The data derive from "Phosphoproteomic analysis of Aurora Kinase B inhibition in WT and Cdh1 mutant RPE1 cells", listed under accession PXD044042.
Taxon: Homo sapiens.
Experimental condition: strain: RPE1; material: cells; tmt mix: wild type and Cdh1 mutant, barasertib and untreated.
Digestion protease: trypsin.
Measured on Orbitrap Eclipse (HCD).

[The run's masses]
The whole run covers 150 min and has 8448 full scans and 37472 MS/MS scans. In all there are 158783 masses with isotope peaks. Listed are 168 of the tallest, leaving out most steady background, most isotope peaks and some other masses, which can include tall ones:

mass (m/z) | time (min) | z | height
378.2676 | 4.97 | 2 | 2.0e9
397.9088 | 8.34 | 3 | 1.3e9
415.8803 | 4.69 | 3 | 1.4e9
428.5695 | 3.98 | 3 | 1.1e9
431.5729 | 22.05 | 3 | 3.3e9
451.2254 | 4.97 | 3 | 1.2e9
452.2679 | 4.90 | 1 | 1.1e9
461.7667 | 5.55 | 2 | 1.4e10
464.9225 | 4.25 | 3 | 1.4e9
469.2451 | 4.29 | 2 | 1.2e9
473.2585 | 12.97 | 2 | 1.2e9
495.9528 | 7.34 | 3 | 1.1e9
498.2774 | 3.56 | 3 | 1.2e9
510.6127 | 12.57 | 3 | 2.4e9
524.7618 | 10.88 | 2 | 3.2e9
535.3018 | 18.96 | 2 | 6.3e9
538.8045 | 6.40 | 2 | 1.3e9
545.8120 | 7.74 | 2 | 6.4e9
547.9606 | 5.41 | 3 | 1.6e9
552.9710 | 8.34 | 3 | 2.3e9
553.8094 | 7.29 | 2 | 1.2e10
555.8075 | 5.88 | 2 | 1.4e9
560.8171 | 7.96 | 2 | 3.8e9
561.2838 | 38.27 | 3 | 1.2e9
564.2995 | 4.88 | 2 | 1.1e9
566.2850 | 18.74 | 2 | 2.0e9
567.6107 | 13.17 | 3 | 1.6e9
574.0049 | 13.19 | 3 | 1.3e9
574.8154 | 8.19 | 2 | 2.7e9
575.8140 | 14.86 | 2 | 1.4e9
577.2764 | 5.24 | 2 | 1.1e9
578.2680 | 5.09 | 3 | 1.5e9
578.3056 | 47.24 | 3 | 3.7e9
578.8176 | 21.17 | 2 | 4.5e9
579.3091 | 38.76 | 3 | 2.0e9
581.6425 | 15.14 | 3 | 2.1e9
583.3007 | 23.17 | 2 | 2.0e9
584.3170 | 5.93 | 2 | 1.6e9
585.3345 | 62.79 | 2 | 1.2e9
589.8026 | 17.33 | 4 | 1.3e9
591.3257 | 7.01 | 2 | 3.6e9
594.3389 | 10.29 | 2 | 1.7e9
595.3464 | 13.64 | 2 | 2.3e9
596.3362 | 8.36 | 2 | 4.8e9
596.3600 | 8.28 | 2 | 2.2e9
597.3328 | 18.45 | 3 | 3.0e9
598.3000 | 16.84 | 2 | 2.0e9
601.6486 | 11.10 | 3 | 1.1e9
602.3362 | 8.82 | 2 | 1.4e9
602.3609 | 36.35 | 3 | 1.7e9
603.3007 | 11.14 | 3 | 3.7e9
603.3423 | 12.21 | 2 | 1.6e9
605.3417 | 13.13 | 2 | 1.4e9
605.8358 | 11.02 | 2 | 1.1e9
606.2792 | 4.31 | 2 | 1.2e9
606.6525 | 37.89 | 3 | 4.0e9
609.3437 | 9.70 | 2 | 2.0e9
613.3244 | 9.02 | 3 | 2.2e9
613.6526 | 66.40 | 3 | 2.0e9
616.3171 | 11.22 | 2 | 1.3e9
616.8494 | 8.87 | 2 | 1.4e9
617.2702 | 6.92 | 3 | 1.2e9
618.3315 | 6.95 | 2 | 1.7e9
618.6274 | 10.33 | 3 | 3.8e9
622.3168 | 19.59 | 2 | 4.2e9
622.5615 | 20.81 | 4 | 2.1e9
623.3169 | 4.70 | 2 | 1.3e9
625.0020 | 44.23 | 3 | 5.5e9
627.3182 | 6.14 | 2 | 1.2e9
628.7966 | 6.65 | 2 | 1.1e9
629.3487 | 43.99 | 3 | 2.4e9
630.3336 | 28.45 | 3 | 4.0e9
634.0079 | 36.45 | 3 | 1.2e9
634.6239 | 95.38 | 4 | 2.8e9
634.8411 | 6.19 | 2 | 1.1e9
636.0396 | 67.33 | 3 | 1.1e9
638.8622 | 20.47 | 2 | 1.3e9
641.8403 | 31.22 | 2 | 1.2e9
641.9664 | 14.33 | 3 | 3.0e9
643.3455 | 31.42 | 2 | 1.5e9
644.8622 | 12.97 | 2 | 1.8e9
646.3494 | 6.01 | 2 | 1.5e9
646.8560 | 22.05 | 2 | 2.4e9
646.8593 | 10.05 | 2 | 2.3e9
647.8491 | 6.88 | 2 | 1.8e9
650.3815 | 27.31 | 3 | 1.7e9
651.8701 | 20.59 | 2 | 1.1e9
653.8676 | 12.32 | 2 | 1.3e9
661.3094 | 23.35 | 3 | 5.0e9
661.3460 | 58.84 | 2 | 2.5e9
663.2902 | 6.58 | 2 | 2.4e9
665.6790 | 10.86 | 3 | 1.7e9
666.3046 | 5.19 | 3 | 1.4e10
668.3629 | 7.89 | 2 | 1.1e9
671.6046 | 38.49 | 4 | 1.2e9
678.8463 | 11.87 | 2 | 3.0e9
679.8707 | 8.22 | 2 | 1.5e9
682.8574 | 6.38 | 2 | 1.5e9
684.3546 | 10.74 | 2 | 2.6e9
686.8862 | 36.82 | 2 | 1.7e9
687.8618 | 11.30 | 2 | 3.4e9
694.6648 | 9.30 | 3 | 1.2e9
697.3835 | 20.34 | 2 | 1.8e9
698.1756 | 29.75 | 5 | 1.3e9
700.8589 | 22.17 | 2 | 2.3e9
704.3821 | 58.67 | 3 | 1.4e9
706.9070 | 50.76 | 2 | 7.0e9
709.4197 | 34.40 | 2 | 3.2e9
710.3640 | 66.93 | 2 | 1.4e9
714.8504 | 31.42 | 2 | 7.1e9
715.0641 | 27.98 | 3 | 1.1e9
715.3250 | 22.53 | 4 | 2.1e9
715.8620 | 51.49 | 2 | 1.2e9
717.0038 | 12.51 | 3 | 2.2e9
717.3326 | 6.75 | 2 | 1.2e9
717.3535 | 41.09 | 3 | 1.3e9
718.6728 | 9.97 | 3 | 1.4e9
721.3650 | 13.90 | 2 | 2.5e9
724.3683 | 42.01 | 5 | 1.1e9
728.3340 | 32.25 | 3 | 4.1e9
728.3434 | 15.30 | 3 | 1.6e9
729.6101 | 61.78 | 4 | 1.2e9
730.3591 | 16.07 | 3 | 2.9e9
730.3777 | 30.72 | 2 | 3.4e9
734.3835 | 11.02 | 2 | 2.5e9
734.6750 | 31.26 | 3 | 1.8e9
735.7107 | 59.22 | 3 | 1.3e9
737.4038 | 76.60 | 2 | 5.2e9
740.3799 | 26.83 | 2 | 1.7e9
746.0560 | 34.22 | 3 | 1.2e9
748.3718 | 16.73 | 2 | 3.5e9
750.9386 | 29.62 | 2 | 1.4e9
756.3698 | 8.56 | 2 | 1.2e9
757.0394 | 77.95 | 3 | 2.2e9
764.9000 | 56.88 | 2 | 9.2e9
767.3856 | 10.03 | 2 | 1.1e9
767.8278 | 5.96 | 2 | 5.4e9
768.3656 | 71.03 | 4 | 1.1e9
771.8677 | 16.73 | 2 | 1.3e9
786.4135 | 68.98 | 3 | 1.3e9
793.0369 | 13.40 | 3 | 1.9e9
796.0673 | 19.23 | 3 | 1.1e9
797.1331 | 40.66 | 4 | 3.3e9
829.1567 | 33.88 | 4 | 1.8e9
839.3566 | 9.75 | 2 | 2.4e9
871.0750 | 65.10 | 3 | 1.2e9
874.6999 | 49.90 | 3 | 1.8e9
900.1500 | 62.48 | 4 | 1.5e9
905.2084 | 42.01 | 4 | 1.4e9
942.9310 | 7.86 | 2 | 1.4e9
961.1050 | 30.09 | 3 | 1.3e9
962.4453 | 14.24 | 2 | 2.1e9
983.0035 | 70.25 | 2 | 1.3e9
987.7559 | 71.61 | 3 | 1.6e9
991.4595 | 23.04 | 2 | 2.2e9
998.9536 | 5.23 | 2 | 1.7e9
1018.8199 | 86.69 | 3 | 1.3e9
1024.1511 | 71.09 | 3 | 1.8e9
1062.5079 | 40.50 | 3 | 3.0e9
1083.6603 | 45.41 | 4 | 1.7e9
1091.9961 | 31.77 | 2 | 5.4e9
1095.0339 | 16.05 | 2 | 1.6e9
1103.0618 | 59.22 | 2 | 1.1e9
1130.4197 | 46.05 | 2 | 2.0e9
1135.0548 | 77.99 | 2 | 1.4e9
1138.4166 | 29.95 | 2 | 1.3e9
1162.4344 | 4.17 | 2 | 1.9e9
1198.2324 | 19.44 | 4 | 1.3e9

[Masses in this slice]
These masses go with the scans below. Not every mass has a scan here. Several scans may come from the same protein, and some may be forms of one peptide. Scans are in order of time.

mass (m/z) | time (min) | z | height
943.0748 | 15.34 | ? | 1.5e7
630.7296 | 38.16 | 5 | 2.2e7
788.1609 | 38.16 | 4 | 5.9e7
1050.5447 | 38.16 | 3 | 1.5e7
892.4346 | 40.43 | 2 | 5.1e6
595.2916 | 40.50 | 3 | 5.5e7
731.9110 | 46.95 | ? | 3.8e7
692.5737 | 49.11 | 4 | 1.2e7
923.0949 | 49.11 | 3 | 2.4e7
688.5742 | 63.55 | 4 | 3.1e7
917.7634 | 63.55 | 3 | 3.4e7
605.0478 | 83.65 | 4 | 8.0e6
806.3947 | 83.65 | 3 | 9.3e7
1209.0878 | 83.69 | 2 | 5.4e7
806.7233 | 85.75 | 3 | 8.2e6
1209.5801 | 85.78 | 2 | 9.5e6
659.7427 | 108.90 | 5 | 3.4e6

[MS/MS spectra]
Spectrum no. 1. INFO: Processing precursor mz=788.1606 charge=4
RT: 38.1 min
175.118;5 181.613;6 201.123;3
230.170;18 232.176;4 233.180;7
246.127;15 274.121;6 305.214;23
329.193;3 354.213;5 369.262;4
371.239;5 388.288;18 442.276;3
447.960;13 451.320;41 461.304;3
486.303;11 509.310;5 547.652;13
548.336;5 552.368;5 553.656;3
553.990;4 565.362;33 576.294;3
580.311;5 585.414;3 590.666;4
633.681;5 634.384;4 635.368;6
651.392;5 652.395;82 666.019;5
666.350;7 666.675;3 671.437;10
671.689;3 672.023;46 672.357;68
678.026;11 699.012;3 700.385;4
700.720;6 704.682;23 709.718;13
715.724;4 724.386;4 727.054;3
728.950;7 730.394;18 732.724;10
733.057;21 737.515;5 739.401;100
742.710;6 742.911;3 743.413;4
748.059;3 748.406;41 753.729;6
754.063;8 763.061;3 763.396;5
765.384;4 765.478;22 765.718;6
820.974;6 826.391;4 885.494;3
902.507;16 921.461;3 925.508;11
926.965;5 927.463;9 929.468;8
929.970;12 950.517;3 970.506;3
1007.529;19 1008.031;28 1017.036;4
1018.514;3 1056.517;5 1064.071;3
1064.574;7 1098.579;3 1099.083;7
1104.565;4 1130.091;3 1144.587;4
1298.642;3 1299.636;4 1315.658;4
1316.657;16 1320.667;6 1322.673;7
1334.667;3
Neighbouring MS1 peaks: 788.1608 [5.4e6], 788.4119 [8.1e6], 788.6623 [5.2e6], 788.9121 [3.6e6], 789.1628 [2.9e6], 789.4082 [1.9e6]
Match: [+304.2071]-K[+304.2071]K[+304.2071]GDDS[+79.9663]DEEDLC[+57.0215]ISNK[+304.2071], probability 99%
From: StAR-related lipid transfer protein 13 (STARD13, Q9Y3M8)
Marked peaks:
y1	451.32
y2	565.36
y3	652.40
y4	765.48
y5	925.51
b1	737.52
b1^2	369.26
b2^2	585.41
b4^2	671.44
b4^3	447.96
b5^2	728.95
b5^3	486.30
b7^3	580.31
b10^2	1056.52
b10^3	704.68
y2-17	548.34
y3-18	634.38
y3-17	635.37
b7-98^2	820.97
b8-98^2	885.49
b10-98^2	1007.53
b11-98^2	1064.07
cleaved tag	305.21
b10-98^2 isotope	1008.03
b11-98^2 isotope	1064.57

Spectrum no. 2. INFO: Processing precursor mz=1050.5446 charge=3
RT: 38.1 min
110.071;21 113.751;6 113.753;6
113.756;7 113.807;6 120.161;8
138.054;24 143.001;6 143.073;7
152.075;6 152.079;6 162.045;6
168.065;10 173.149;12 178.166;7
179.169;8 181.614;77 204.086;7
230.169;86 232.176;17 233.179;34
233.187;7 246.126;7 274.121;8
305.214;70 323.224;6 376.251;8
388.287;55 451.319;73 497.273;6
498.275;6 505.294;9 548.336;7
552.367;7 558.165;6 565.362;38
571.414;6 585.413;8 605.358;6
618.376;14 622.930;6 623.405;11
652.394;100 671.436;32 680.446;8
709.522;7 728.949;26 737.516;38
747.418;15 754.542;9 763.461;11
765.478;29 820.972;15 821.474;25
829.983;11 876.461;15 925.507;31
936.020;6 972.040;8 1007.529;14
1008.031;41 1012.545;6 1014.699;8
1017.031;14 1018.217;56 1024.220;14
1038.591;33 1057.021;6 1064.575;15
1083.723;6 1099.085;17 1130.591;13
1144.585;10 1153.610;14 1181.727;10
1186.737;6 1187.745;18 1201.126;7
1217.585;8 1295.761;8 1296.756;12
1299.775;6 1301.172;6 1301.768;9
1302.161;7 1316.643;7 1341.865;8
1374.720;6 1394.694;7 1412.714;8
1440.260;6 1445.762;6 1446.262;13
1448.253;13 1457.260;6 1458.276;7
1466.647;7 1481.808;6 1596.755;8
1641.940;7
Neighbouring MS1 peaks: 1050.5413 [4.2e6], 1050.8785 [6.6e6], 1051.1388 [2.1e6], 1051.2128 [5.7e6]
The same neutral mass as scan 1, at another charge and at about the same time. The peaks in common include that scan's b2^2, b4^2, b5^2, y1, y2, y3, y4 and y5.
Match: [+304.2071]-K[+304.2071]K[+304.2071]GDDS[+79.9663]DEEDLC[+57.0215]ISNK[+304.2071], probability 99%
From: StAR-related lipid transfer protein 13 (STARD13, Q9Y3M8)
Marked peaks:
y1	451.32
y2	565.36
y3	652.39
y4	765.48
y5	925.51
y6	1038.59
y7	1153.61
b1	737.52
b2^2	585.41
b4	1341.87
b4^2	671.44
b5^2	728.95
y2-17	548.34
b6-98^2	763.46
b7-98^2	820.97
b10-98^2	1007.53
b15-98^2	1301.17
a1	709.52
internal-K[+304.2071]GD	605.36
cleaved tag	305.21
b7-98^2 isotope	821.47

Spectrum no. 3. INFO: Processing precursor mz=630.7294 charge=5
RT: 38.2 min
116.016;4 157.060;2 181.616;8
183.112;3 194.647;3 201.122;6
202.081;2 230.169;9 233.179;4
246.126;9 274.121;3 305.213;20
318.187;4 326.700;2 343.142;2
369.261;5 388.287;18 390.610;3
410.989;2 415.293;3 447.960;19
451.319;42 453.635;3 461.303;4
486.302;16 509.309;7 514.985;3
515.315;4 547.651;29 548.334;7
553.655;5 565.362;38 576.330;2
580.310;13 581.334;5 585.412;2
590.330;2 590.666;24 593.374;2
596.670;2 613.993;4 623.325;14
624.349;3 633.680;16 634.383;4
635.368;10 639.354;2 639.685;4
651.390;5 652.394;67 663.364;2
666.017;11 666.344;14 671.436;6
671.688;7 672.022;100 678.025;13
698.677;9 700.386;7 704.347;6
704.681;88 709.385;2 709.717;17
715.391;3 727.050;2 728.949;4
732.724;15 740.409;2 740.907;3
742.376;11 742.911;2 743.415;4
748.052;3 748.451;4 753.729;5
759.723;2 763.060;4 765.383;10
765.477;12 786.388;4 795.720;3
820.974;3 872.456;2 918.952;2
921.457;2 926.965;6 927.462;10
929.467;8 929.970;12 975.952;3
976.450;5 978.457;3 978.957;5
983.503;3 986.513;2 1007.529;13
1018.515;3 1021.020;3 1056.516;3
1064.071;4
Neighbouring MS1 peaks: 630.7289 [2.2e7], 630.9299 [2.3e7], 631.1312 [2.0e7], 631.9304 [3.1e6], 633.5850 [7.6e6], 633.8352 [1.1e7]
The same neutral mass as scan 2, in a different charge state and at about the same time. Recurring here: scan 2's b2^2, b4^2, b5^2, y1, y2, y3 and y4.
Match: [+304.2071]-K[+304.2071]K[+304.2071]GDDS[+79.9663]DEEDLC[+57.0215]ISNK[+304.2071], probability 99%
From: StAR-related lipid transfer protein 13 (STARD13, Q9Y3M8)
Marked peaks:
y1	451.32
y2	565.36
y3	652.39
y3^2	326.70
y4	765.48
b1^2	369.26
b2^2	585.41
b2^3	390.61
b4^2	671.44
b4^3	447.96
b5^2	728.95
b5^3	486.30
b7^3	580.31
b8^3	623.33
b9^3	666.34
b10^2	1056.52
b10^3	704.68
b11^3	742.38
b12^3	795.72
y2-17	548.33
y3-18	634.38
y3-17	635.37
y3-17^2	318.19
y4-17	748.45
b7-98^2	820.97
b10-98^2	1007.53
b11-98^2	1064.07
internal-IS-18	183.11
internal-IS	201.12
internal-SN	202.08
internal-LC[+57.0215]-28	246.13
internal-LC[+57.0215]	274.12
cleaved tag	305.21

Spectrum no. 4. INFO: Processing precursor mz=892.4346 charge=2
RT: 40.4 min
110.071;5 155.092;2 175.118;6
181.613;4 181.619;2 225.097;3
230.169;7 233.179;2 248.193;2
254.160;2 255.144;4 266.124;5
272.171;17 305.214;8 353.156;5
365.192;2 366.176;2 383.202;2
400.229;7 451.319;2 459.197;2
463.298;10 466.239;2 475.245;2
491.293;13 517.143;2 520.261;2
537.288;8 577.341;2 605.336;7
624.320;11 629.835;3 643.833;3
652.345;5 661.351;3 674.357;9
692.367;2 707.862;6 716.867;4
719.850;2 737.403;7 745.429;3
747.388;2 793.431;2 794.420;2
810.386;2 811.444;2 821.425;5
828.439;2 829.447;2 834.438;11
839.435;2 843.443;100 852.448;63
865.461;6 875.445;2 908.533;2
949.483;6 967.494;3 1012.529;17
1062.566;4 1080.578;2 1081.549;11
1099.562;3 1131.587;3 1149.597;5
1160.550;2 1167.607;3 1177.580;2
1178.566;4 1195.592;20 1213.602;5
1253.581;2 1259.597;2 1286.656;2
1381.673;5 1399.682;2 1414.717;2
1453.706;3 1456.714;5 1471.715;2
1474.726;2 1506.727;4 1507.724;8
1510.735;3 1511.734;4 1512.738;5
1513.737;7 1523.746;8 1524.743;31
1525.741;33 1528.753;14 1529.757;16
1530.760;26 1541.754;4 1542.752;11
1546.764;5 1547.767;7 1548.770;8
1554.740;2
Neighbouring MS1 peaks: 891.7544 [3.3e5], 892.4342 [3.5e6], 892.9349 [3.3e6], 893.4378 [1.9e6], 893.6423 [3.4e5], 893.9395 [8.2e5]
Match: [+304.2071]-WNS[+79.9663]FQLSHQPR, probability 99%
From: StAR-related lipid transfer protein 13 (STARD13, Q9Y3M8)
Marked peaks:
y1	175.12
y2	272.17
y3	400.23
y4	537.29
y5	624.32
y6	737.40
y7	865.46
y8	1012.53
b1	491.29
b2	605.34
b6	1160.55
y2-18	254.16
y2-17	255.14
y3-17	383.20
y4-17	520.26
y9-98	1081.55
y10-98	1195.59
b3-98	674.36
b4-98	821.43
b5-98	949.48
b6-98	1062.57
b7-98	1149.60
b8-98	1286.66
b8-98^2	643.83
b9-98	1414.72
b9-98^2	707.86
a1	463.30
a2	577.34
precursor-98^2	843.44
internal-SH	225.10
internal-HQ	266.12
internal-SHQ	353.16
internal-QLSH	466.24
immonium H	110.07
cleaved tag	305.21

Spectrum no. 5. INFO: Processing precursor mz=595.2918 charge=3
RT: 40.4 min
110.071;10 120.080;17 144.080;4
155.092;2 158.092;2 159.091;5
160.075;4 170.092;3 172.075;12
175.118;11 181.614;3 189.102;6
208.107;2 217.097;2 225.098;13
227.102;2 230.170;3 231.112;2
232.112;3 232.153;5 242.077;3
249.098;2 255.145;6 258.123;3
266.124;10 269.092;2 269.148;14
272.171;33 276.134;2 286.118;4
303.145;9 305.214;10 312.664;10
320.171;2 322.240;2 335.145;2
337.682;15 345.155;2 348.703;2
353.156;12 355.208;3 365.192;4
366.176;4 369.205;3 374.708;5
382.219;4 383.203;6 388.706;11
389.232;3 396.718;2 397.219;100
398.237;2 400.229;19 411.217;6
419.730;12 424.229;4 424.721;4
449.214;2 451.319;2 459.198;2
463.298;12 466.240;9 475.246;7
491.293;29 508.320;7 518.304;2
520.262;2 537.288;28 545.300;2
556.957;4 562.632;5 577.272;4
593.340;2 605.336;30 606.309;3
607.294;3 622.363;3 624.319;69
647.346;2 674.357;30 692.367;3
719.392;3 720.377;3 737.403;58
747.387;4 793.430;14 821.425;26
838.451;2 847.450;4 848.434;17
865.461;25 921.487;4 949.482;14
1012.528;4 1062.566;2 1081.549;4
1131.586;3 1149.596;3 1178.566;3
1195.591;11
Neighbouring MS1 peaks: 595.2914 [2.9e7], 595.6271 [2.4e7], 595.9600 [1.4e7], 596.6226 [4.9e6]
Same neutral mass as scan 4, in a different charge state and at about the same time. Shared peaks include that scan's y1, y2, y3, y4, y5, y6, y7 and y8.
Match: [+304.2071]-WNS[+79.9663]FQLSHQPR, probability 99%
From: StAR-related lipid transfer protein 13 (STARD13, Q9Y3M8)
Marked peaks:
y1	175.12
y2	272.17
y3	400.23
y4	537.29
y4^2	269.15
y5	624.32
y5^2	312.66
y6	737.40
y6^2	369.21
y7	865.46
y8	1012.53
b1	491.29
b2	605.34
y1-17	158.09
y2-17	255.15
y3-18	382.22
y3-17	383.20
y4-17	520.26
y5-18	606.31
y5-17	607.29
y6-18	719.39
y6-17	720.38
y7-18	847.45
y7-17	848.43
y7-18^2	424.23
y7-17^2	424.72
y9-98	1081.55
y10-98	1195.59
b3-98	674.36
b4-98	821.43
b5-98	949.48
b6-98	1062.57
b7-98	1149.60
a1	463.30
precursor-98^3	562.63
internal-SH	225.10
internal-HQ	266.12
internal-FQ	276.13
internal-SHQ-18	335.15
internal-SHQ	353.16
internal-QLSH	466.24
immonium H	110.07
immonium F	120.08
immonium W	159.09
cleaved tag	305.21

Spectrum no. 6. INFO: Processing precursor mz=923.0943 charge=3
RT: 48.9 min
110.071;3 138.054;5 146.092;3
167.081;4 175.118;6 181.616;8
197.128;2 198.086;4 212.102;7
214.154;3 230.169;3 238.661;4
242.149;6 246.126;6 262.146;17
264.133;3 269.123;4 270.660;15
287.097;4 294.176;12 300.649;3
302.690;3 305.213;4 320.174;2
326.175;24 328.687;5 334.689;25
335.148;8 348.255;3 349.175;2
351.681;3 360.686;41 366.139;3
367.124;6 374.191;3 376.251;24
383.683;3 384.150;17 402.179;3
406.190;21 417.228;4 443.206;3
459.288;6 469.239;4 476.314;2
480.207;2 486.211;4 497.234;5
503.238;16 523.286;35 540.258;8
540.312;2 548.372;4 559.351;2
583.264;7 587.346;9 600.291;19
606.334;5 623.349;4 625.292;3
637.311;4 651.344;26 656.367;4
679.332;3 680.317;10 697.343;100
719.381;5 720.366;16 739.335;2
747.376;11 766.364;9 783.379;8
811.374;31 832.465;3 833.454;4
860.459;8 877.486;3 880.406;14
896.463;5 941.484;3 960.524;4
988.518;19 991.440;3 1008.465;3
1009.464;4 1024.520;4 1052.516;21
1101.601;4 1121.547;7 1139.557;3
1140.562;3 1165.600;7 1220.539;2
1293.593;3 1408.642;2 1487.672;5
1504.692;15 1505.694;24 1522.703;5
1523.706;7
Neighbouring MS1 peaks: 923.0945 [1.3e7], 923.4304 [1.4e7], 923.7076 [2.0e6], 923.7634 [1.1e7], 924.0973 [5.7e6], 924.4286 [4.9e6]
Match: [+304.2071]-AM[+15.9949]QC[+57.0215]IQIPNGDLQNS[+79.9663]PPPAC[+57.0215]R, probability 99%
From: StAR-related lipid transfer protein 13 (STARD13, Q9Y3M8)
Marked peaks:
y1	175.12
y2	335.15
y3	406.19
y4	503.24
y5	600.29
y5^2	300.65
y6	697.34
y6^2	349.18
b1	376.25
b2	523.29
b3	651.34
b4	811.37
b6	1052.52
b7	1165.60
y4-17	486.21
y5-17	583.26
y6-17	680.32
y7-98	766.36
y7-98^2	383.68
y8-98	880.41
y9-98	1008.47
y10-98	1121.55
y12-98	1293.59
y14-98	1504.69
b2-64	459.29
b3-64	587.35
b4-64	747.38
b5-64	860.46
b6-64	988.52
b7-64	1101.60
a1	348.26
a3	623.35
a4	783.38
a6	1024.52
internal-PN	212.10
internal-IQ-28	214.15
internal-IQ	242.15
internal-PNG	269.12
internal-NGD	287.10
internal-PNGD	384.15
internal-QC[+57.0215]I	402.18
internal-PNGDL	497.23
internal-PNGDLQ	625.29
cleaved tag	305.21
y9-98 isotope	1009.46
y14-98 isotope	1505.69

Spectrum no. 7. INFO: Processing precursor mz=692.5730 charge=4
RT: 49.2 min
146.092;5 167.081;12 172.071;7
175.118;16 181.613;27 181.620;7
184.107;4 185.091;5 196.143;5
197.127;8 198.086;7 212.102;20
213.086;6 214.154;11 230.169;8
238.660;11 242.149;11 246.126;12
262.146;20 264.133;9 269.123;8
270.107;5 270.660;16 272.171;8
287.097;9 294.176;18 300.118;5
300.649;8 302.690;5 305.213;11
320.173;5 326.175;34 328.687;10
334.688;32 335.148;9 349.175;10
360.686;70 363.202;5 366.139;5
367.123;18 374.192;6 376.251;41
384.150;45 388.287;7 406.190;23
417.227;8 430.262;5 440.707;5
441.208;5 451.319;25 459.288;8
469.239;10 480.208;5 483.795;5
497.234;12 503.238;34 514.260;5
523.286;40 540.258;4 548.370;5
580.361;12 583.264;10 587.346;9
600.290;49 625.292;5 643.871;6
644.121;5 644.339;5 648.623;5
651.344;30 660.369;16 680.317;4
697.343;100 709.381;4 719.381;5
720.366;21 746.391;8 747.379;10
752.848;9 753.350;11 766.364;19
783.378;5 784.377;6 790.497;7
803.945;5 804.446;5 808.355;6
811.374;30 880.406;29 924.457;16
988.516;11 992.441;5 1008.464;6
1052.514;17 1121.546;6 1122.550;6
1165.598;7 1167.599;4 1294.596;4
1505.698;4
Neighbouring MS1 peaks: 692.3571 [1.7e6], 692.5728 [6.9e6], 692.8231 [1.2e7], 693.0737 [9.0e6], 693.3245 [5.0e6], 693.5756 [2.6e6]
The same neutral mass as scan 6, at another charge and at about the same time. Shared peaks include scan 6's y1, y2, y3, y4, y5, y5^2, y6 and y6^2.
Match: [+304.2071]-AM[+15.9949]QC[+57.0215]IQIPNGDLQNS[+79.9663]PPPAC[+57.0215]R, probability 99%
From: StAR-related lipid transfer protein 13 (STARD13, Q9Y3M8)
Marked peaks:
y1	175.12
y2	335.15
y3	406.19
y4	503.24
y5	600.29
y5^2	300.65
y6	697.34
y6^2	349.18
b1	376.25
b2	523.29
b3	651.34
b4	811.37
b5	924.46
b6	1052.51
b7	1165.60
y5-17	583.26
y6-17	680.32
y7-98	766.36
y8-98	880.41
y8-98^2	440.71
y9-98	1008.46
y10-98	1121.55
y14-98^2	752.85
b2-64	459.29
b3-64	587.35
b4-64	747.38
b6-64	988.52
a4	783.38
internal-PNG	269.12
internal-NGD	287.10
internal-PPPA	363.20
internal-PNGD	384.15
internal-PNGDL	497.23
internal-PNGDLQ	625.29
cleaved tag	305.21
y8-98^2 isotope	441.21
y14-98^2 isotope	753.35
y10-98 isotope	1122.55

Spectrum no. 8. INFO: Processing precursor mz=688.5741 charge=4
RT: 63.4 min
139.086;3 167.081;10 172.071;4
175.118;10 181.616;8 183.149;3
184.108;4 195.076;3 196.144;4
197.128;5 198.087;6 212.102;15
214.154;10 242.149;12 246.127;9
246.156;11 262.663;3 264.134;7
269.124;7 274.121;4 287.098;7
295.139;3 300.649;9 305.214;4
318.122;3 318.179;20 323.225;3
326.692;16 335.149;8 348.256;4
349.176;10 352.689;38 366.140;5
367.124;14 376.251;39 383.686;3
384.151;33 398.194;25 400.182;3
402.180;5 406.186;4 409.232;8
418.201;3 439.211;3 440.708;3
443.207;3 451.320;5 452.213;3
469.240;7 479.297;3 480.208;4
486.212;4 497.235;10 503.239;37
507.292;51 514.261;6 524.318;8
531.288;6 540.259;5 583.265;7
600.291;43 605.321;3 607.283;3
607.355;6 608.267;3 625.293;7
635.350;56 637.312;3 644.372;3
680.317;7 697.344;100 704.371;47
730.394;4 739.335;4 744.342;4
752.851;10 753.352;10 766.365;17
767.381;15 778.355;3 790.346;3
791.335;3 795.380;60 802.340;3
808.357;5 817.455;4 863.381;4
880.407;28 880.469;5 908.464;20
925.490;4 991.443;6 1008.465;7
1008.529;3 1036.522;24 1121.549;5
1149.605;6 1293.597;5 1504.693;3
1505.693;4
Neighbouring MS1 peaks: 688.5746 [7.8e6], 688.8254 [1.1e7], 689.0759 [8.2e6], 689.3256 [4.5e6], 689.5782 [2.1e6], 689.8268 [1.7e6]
Compared with scan 6, this peptide measures about 15.99 Da lighter. The peaks in common include that scan's y1, y2, y3, y4, y5, y5^2, y6 and y6^2. Shifted by that mass: that scan's b2 to 507.29, b3 to 635.35, b4 to 795.38, b6 to 1036.52, b7 to 1149.61.
Match: [+304.2071]-AMQC[+57.0215]IQIPNGDLQNS[+79.9663]PPPAC[+57.0215]R, probability 99%
From: StAR-related lipid transfer protein 13 (STARD13, Q9Y3M8)
Marked peaks:
y1	175.12
y2	335.15
y3	406.19
y4	503.24
y5	600.29
y5^2	300.65
y6	697.34
y6^2	349.18
b1	376.25
b2	507.29
b3	635.35
b4	795.38
b5	908.46
b6	1036.52
b7	1149.61
y2-17	318.12
y4-17	486.21
y5-17	583.27
y6-17	680.32
y7-98	766.37
y7-98^2	383.69
y8-98	880.41
y8-98^2	440.71
y9-98	1008.47
y10-98	1121.55
y12-98	1293.60
y14-98	1504.69
y14-98^2	752.85
b4-17	778.36
a1	348.26
a2	479.30
a3	607.36
a4	767.38
a5	880.47
a6	1008.53
internal-NG	172.07
internal-PN-28	184.11
internal-PN	212.10
internal-IQ-28	214.15
internal-IQ	242.15
internal-C[+57.0215]I-28	246.13
internal-PNG	269.12
internal-C[+57.0215]I	274.12
internal-NGD	287.10
internal-PNGD	384.15
internal-NGDL	400.18
internal-QC[+57.0215]I	402.18
internal-PNGDL	497.24
internal-PNGDLQ	625.29
cleaved tag	305.21
y14-98^2 isotope	753.35
y14-98 isotope	1505.69

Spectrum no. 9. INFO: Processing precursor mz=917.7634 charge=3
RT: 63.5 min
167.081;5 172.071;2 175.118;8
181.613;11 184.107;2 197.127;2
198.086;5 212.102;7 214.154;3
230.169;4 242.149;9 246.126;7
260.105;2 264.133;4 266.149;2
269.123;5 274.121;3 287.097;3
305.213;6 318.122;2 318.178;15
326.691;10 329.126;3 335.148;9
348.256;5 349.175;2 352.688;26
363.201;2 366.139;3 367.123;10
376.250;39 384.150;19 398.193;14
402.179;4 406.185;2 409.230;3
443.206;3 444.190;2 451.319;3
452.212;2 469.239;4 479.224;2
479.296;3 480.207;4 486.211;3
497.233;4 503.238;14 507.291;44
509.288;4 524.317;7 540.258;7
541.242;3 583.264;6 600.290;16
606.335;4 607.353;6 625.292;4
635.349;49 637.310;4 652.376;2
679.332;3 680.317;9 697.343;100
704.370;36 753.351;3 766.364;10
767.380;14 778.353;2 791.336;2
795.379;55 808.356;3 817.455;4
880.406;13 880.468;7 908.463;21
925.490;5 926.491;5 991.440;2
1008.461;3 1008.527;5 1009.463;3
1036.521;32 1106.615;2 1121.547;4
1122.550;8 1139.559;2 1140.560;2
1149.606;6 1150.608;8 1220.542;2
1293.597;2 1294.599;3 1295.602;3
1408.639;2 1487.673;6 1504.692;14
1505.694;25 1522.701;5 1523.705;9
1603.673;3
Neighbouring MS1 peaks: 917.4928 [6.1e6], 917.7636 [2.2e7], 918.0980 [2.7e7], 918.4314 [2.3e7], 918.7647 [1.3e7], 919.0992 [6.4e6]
The same neutral mass as scan 8, at another charge and at about the same time. The peaks in common include scan 8's b7, y1, y2, y3, y4, y5, y6 and y6^2.
Match: [+304.2071]-AMQC[+57.0215]IQIPNGDLQNS[+79.9663]PPPAC[+57.0215]R, probability 99%
From: StAR-related lipid transfer protein 13 (STARD13, Q9Y3M8)
Marked peaks:
y1	175.12
y2	335.15
y3	406.19
y4	503.24
y5	600.29
y6	697.34
y6^2	349.18
b1	376.25
b2	507.29
b3	635.35
b4	795.38
b5	908.46
b6	1036.52
b7	1149.61
y2-17	318.12
y4-17	486.21
y5-17	583.26
y6-17	680.32
y7-98	766.36
y8-98	880.41
y9-98	1008.46
y10-98	1121.55
y12-98	1293.60
y14-98	1504.69
b4-17	778.35
a1	348.26
a2	479.30
a3	607.35
a4	767.38
a5	880.47
a6	1008.53
internal-NG	172.07
internal-PN-28	184.11
internal-PN	212.10
internal-IQ-28	214.15
internal-IQ	242.15
internal-C[+57.0215]I-28	246.13
internal-MQ	260.11
internal-PPA	266.15
internal-PNG	269.12
internal-C[+57.0215]I	274.12
internal-NGD	287.10
internal-PAC[+57.0215]	329.13
internal-PPPA	363.20
internal-PNGD	384.15
internal-QC[+57.0215]I	402.18
internal-PNGDL	497.23
internal-PNGDLQ	625.29
cleaved tag	305.21
y9-98 isotope	1009.46
b7 isotope	1150.61
y12-98 isotope	1294.60
y12-98 2nd isotope	1295.60
y14-98 isotope	1505.69

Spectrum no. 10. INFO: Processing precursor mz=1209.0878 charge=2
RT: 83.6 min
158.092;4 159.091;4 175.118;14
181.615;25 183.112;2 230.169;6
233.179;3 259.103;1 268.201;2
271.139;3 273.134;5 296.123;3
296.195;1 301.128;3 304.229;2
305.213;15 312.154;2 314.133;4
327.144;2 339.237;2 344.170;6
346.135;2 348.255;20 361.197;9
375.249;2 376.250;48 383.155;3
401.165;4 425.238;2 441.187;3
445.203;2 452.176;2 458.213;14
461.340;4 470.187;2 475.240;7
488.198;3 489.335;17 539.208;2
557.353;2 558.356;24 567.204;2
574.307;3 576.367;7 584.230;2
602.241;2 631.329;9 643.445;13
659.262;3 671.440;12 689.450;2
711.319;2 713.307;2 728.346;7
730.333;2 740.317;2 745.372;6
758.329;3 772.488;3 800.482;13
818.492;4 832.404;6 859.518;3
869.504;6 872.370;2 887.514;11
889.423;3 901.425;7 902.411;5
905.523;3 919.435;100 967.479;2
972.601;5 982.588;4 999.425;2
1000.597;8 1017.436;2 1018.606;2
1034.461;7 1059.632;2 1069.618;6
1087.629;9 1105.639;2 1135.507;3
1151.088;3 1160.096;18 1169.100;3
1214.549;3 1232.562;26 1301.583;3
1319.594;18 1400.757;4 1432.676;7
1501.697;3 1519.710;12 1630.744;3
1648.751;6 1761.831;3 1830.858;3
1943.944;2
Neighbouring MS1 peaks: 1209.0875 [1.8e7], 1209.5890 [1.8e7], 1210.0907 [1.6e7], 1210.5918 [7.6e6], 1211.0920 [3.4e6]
Match: [+304.2071]-ALS[+79.9663]IESLSPTDSSNGVNWR, probability 90%
From: StAR-related lipid transfer protein 13 (STARD13, Q9Y3M8)
Marked peaks:
y1	175.12
y2	361.20
y3	475.24
y4	574.31
y5	631.33
y6	745.37
y7	832.40
y8	919.44
y9	1034.46
y10	1135.51
y11	1232.56
y12	1319.59
y13	1432.68
y14	1519.71
y15	1648.75
y16	1761.83
b1	376.25
b2	489.34
y1-17	158.09
y2-17	344.17
y3-17	458.21
y6-17	728.35
y8-18	901.43
y8-17	902.41
y9-17	1017.44
y11-18	1214.55
y12-18	1301.58
y14-18	1501.70
y15-18	1630.74
y17-98	1830.86
y18-98	1943.94
b3-98	558.36
b4-98	671.44
b5-98	800.48
b6-98	887.51
b6-18	967.48
b7-98	1000.60
b8-98	1087.63
b11-98	1400.76
a1	348.26
a2	461.34
precursor-98^2	1160.10
internal-SNG	259.10
internal-NGV	271.14
internal-NW-28	273.13
internal-PTD-18	296.12
internal-NW	301.13
internal-PTD	314.13
internal-SSNG	346.14
internal-SPTD	401.17
internal-PTDSS	488.20
internal-PTDSSN	602.24
immonium W	159.09
cleaved tag	305.21

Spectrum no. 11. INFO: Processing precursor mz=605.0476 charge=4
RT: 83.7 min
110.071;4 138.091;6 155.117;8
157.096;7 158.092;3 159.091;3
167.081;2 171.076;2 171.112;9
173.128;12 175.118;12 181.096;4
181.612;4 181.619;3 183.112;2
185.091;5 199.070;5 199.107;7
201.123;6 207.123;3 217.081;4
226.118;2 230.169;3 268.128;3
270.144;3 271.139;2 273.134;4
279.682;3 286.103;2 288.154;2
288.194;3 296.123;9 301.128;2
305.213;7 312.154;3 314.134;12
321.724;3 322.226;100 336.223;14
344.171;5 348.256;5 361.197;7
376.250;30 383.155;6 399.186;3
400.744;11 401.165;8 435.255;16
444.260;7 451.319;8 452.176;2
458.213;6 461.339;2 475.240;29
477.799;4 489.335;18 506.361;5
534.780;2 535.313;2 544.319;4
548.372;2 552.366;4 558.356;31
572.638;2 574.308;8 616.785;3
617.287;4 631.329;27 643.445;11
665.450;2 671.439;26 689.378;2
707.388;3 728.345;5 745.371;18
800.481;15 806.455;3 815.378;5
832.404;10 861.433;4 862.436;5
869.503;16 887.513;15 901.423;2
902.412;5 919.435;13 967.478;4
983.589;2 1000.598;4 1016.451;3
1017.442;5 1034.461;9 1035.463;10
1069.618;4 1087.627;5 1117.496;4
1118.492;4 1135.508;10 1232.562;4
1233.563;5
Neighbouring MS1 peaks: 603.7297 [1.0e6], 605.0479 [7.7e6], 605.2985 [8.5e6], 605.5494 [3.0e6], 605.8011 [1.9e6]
The same neutral mass as scan 10, in a different charge state and at about the same time. Recurring here: scan 10's y4, y5, y6, y7, y8, y9, y10 and y11.
Match: [+304.2071]-ALS[+79.9663]IESLSPTDSSNGVNWR, probability 99%
From: StAR-related lipid transfer protein 13 (STARD13, Q9Y3M8)
Marked peaks:
y1	175.12
y2	361.20
y3	475.24
y4	574.31
y5	631.33
y6	745.37
y7	832.40
y8	919.44
y9	1034.46
y10	1135.51
y11	1232.56
y11^2	616.79
b1	376.25
b2	489.34
y1-17	158.09
y2-17	344.17
y3-17	458.21
y6-17	728.35
y7-17	815.38
y8-18	901.42
y8-17	902.41
y9-18	1016.45
y9-17	1017.44
y10-18	1117.50
y10-17	1118.49
b3-98	558.36
b4-98	671.44
b5-98	800.48
b6-98	887.51
b6-18	967.48
b7-98	1000.60
b8-98	1087.63
a1	348.26
a2	461.34
internal-GV	157.10
internal-SP-18	167.08
internal-PT-28	171.11
internal-SL-28	173.13
internal-PT-18	181.10
internal-SL-18	183.11
internal-SP	185.09
internal-ES-18	199.07
internal-PT	199.11
internal-SL	201.12
internal-ES	217.08
internal-SLS-18	270.14
internal-NGV	271.14
internal-NW-28	273.13
internal-SLS	288.15
internal-PTD-18	296.12
internal-NW	301.13
internal-PTD	314.13
internal-SPTD	401.17
immonium W	159.09
cleaved tag	305.21
y11^2 isotope	617.29
y9 isotope	1035.46
y11 isotope	1233.56

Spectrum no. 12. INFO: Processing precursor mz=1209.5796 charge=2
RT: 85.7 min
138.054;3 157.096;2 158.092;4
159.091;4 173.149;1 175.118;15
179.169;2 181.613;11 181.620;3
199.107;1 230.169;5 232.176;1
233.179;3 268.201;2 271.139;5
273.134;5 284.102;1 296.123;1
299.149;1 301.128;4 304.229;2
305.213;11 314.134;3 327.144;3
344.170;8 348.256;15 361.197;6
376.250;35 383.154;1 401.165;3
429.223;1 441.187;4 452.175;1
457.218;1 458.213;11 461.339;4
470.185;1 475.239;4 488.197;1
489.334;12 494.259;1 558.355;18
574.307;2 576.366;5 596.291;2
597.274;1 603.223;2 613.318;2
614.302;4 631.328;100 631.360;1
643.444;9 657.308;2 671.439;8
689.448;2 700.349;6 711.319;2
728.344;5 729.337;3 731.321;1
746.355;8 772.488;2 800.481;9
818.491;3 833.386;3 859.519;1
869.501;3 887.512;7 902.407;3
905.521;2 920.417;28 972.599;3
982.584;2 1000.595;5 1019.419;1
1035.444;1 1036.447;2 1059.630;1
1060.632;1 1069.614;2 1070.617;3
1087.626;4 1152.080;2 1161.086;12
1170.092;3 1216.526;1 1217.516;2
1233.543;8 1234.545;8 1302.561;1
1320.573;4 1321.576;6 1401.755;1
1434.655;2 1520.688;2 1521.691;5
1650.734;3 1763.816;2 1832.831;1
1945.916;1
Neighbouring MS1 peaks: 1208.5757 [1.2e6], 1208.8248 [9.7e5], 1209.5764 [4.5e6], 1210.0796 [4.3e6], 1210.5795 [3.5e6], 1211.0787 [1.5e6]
Compared with scan 11, the neutral mass is about 0.98 Da heavier. Recurring here: scan 11's b1, b2, y1, y2, y3, y4 and y5. Moved by the same mass: that scan's y6 to 746.36, y7 to 833.39, y8 to 920.42, y9 to 1035.44, y11 to 1233.54.
Match: [+304.2071]-ALSIESLS[+79.9663]PTDSSN[+0.9840]GVNWR, probability 90%
From: StAR-related lipid transfer protein 13 (STARD13, Q9Y3M8)
Marked peaks:
y1	175.12
y2	361.20
y3	475.24
y4	574.31
y5	631.33
y6	746.36
y7	833.39
y8	920.42
y9	1035.44
y11	1233.54
b1	376.25
b2	489.33
b3	576.37
b4	689.45
b5	818.49
b6	905.52
y1-17	158.09
y2-17	344.17
y3-17	458.21
y5-17	614.30
y8-18	902.41
y11-17	1216.53
y12-98	1302.56
b3-18	558.36
b4-18	671.44
b5-18	800.48
b6-18	887.51
b7-18	1000.60
b8-98	1087.63
a1	348.26
a2	461.34
internal-GV	157.10
internal-PT	199.11
internal-GVN	271.14
internal-NW-28	273.13
internal-PTD-18	296.12
internal-NW	301.13
internal-PTD	314.13
internal-PTDS	401.17
internal-GVNW	457.22
internal-PTDSS	488.20
internal-PTDSSN[+0.9840]	603.22
immonium W	159.09
cleaved tag	305.21
y11 isotope	1234.55

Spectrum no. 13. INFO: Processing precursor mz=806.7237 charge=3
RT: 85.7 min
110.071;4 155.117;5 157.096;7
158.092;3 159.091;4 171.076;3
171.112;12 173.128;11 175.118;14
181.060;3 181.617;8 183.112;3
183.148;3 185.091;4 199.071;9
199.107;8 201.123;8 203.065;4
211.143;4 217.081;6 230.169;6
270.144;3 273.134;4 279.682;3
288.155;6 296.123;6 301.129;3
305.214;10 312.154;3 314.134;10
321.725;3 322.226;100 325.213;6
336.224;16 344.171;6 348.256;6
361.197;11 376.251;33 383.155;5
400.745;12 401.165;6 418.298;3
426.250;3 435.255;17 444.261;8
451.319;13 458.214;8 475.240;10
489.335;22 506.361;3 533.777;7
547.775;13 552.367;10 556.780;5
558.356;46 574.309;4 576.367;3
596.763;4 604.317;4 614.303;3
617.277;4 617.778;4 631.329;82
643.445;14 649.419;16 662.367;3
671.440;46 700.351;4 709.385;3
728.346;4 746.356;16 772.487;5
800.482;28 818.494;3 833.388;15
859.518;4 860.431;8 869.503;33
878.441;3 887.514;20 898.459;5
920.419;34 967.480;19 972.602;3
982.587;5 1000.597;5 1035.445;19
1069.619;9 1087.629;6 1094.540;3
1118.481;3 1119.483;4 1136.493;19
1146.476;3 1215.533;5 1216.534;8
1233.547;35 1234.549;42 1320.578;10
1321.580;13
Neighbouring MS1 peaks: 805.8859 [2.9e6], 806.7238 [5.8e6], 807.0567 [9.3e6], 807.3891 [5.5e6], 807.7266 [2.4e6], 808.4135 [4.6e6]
The same neutral mass as scan 12, in a different charge state and at about the same time. A modification may sit on another residue here, which would move the fragments between the two sites. Recurring here: that scan's y3, y4, y5, y6, y7, y8, y9 and y11.
Match: [+304.2071]-ALS[+79.9663]IESLSPTDSSN[+0.9840]GVNWR, probability 90%
From: StAR-related lipid transfer protein 13 (STARD13, Q9Y3M8)
Marked peaks:
y1	175.12
y2	361.20
y3	475.24
y4	574.31
y5	631.33
y6	746.36
y7	833.39
y8	920.42
y9	1035.45
y10	1136.49
y11	1233.55
y11^2	617.28
y12	1320.58
b1	376.25
b2	489.34
b5	898.46
y1-17	158.09
y2-17	344.17
y3-17	458.21
y5-17	614.30
y10-18	1118.48
y11-18	1215.53
b3-98	558.36
b4-98	671.44
b5-98	800.48
b6-98	887.51
b6-18	967.48
b7-98	1000.60
b8-98	1087.63
a1	348.26
internal-GV	157.10
internal-PT-28	171.11
internal-SL-28	173.13
internal-SL-18	183.11
internal-SP	185.09
internal-ES-18	199.07
internal-PT	199.11
internal-SL	201.12
internal-DS	203.07
internal-ES	217.08
internal-SLS-18	270.14
internal-NW-28	273.13
internal-SLS	288.16
internal-PTD-18	296.12
internal-NW	301.13
internal-PTD	314.13
internal-SPTD	401.17
immonium W	159.09
cleaved tag	305.21
y11^2 isotope	617.78
y10-18 isotope	1119.48
y11 isotope	1234.55
y12 isotope	1321.58

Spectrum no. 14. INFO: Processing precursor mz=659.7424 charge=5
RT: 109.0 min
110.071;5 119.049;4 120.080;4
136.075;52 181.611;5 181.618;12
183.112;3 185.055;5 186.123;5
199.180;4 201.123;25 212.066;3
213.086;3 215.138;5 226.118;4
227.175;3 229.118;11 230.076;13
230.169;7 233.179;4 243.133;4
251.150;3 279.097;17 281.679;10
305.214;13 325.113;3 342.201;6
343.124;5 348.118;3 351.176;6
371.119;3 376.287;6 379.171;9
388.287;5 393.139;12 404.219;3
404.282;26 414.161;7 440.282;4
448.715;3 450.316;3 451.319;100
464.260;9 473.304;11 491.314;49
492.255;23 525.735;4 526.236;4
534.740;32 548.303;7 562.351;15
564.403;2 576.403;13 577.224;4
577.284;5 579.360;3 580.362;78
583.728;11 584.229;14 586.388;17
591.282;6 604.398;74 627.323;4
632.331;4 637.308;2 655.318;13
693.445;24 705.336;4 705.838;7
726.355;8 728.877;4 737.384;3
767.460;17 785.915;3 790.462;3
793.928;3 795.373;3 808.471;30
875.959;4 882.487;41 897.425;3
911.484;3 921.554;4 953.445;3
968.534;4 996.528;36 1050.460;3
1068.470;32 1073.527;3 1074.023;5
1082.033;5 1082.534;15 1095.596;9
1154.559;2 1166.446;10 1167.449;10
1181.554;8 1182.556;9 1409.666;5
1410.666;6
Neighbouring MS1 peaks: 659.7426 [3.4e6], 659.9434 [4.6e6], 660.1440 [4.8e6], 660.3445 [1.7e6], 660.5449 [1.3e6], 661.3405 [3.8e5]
Match: [+304.2071]-VSIYDNVPGSHLYAS[+79.9663]TGDLLDLEK[+304.2071], probability 60% or [+304.2071]-VSIYDNVPGSHLYAST[+79.9663]GDLLDLEK[+304.2071], probability 30% or [+304.2071]-VSIYDNVPGSHLY[+79.9663]ASTGDLLDLEK[+304.2071], probability 5%
The peaks do not settle the modification site.
From: StAR-related lipid transfer protein 13 (STARD13, Q9Y3M8)
Marked peaks for the first candidate:
y1	451.32
y2	580.36
y3	693.45
y4	808.47
y5	921.55
b1	404.28
b2	491.31
b3	604.40
b4	767.46
b5	882.49
b6	996.53
b7	1095.60
b11^2	737.38
b12^2	793.93
y2-18	562.35
y2-18^2	281.68
y4-18	790.46
b2-18	473.30
b3-18	586.39
b11-17^2	728.88
b18-98^2	1082.03
a1	376.29
a3	576.40
a6	968.53
internal-SI-18	183.11
internal-LL-28	199.18
internal-SI	201.12
internal-LE-28	215.14
internal-LL	227.18
internal-DL	229.12
internal-DN	230.08
internal-LE	243.13
internal-HL	251.15
internal-YD	279.10
internal-DLL	342.20
internal-PGSH	379.17
internal-YDN	393.14
internal-PGSHL	492.26
internal-PGSHLY	655.32
immonium H	110.07
immonium Y	136.08
cleaved tag	305.21

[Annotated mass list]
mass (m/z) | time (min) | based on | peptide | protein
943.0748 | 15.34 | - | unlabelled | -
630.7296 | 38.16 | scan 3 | [+304.2071]-K[+304.2071]K[+304.2071]GDDS[+79.9663]DEEDLC[+57.0215]ISNK[+304.2071] | STARD13
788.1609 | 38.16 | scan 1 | [+304.2071]-K[+304.2071]K[+304.2071]GDDS[+79.9663]DEEDLC[+57.0215]ISNK[+304.2071] | STARD13
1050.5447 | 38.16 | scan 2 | [+304.2071]-K[+304.2071]K[+304.2071]GDDS[+79.9663]DEEDLC[+57.0215]ISNK[+304.2071] | STARD13
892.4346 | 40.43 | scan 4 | [+304.2071]-WNS[+79.9663]FQLSHQPR | STARD13
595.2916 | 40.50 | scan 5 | [+304.2071]-WNS[+79.9663]FQLSHQPR | STARD13
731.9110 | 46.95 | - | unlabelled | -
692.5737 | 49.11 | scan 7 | [+304.2071]-AM[+15.9949]QC[+57.0215]IQIPNGDLQNS[+79.9663]PPPAC[+57.0215]R | STARD13
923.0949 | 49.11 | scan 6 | [+304.2071]-AM[+15.9949]QC[+57.0215]IQIPNGDLQNS[+79.9663]PPPAC[+57.0215]R | STARD13
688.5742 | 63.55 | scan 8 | [+304.2071]-AMQC[+57.0215]IQIPNGDLQNS[+79.9663]PPPAC[+57.0215]R | STARD13
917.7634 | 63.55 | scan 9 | [+304.2071]-AMQC[+57.0215]IQIPNGDLQNS[+79.9663]PPPAC[+57.0215]R | STARD13
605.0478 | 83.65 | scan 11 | [+304.2071]-ALS[+79.9663]IESLSPTDSSNGVNWR | STARD13
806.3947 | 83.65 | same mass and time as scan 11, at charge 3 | [+304.2071]-ALS[+79.9663]IESLSPTDSSNGVNWR | STARD13
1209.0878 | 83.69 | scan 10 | [+304.2071]-ALS[+79.9663]IESLSPTDSSNGVNWR | STARD13
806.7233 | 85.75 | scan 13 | [+304.2071]-ALS[+79.9663]IESLSPTDSSN[+0.9840]GVNWR | STARD13
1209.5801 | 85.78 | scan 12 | [+304.2071]-ALSIESLS[+79.9663]PTDSSN[+0.9840]GVNWR | STARD13
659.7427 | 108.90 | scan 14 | [+304.2071]-VSIYDNVPGSHLYAS[+79.9663]TGDLLDLEK[+304.2071] (site uncertain) | STARD13

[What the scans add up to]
- Scans 1, 2, 3, 4, 5, 6, 7, 8, 9, 10, 11, 12, 13 and 14: 5 peptides of StAR-related lipid transfer protein 13 (STARD13, Q9Y3M8). These scans cover residues 128-143, 300-320, 409-427, 456-479 and 587-597 of its 1113 residues.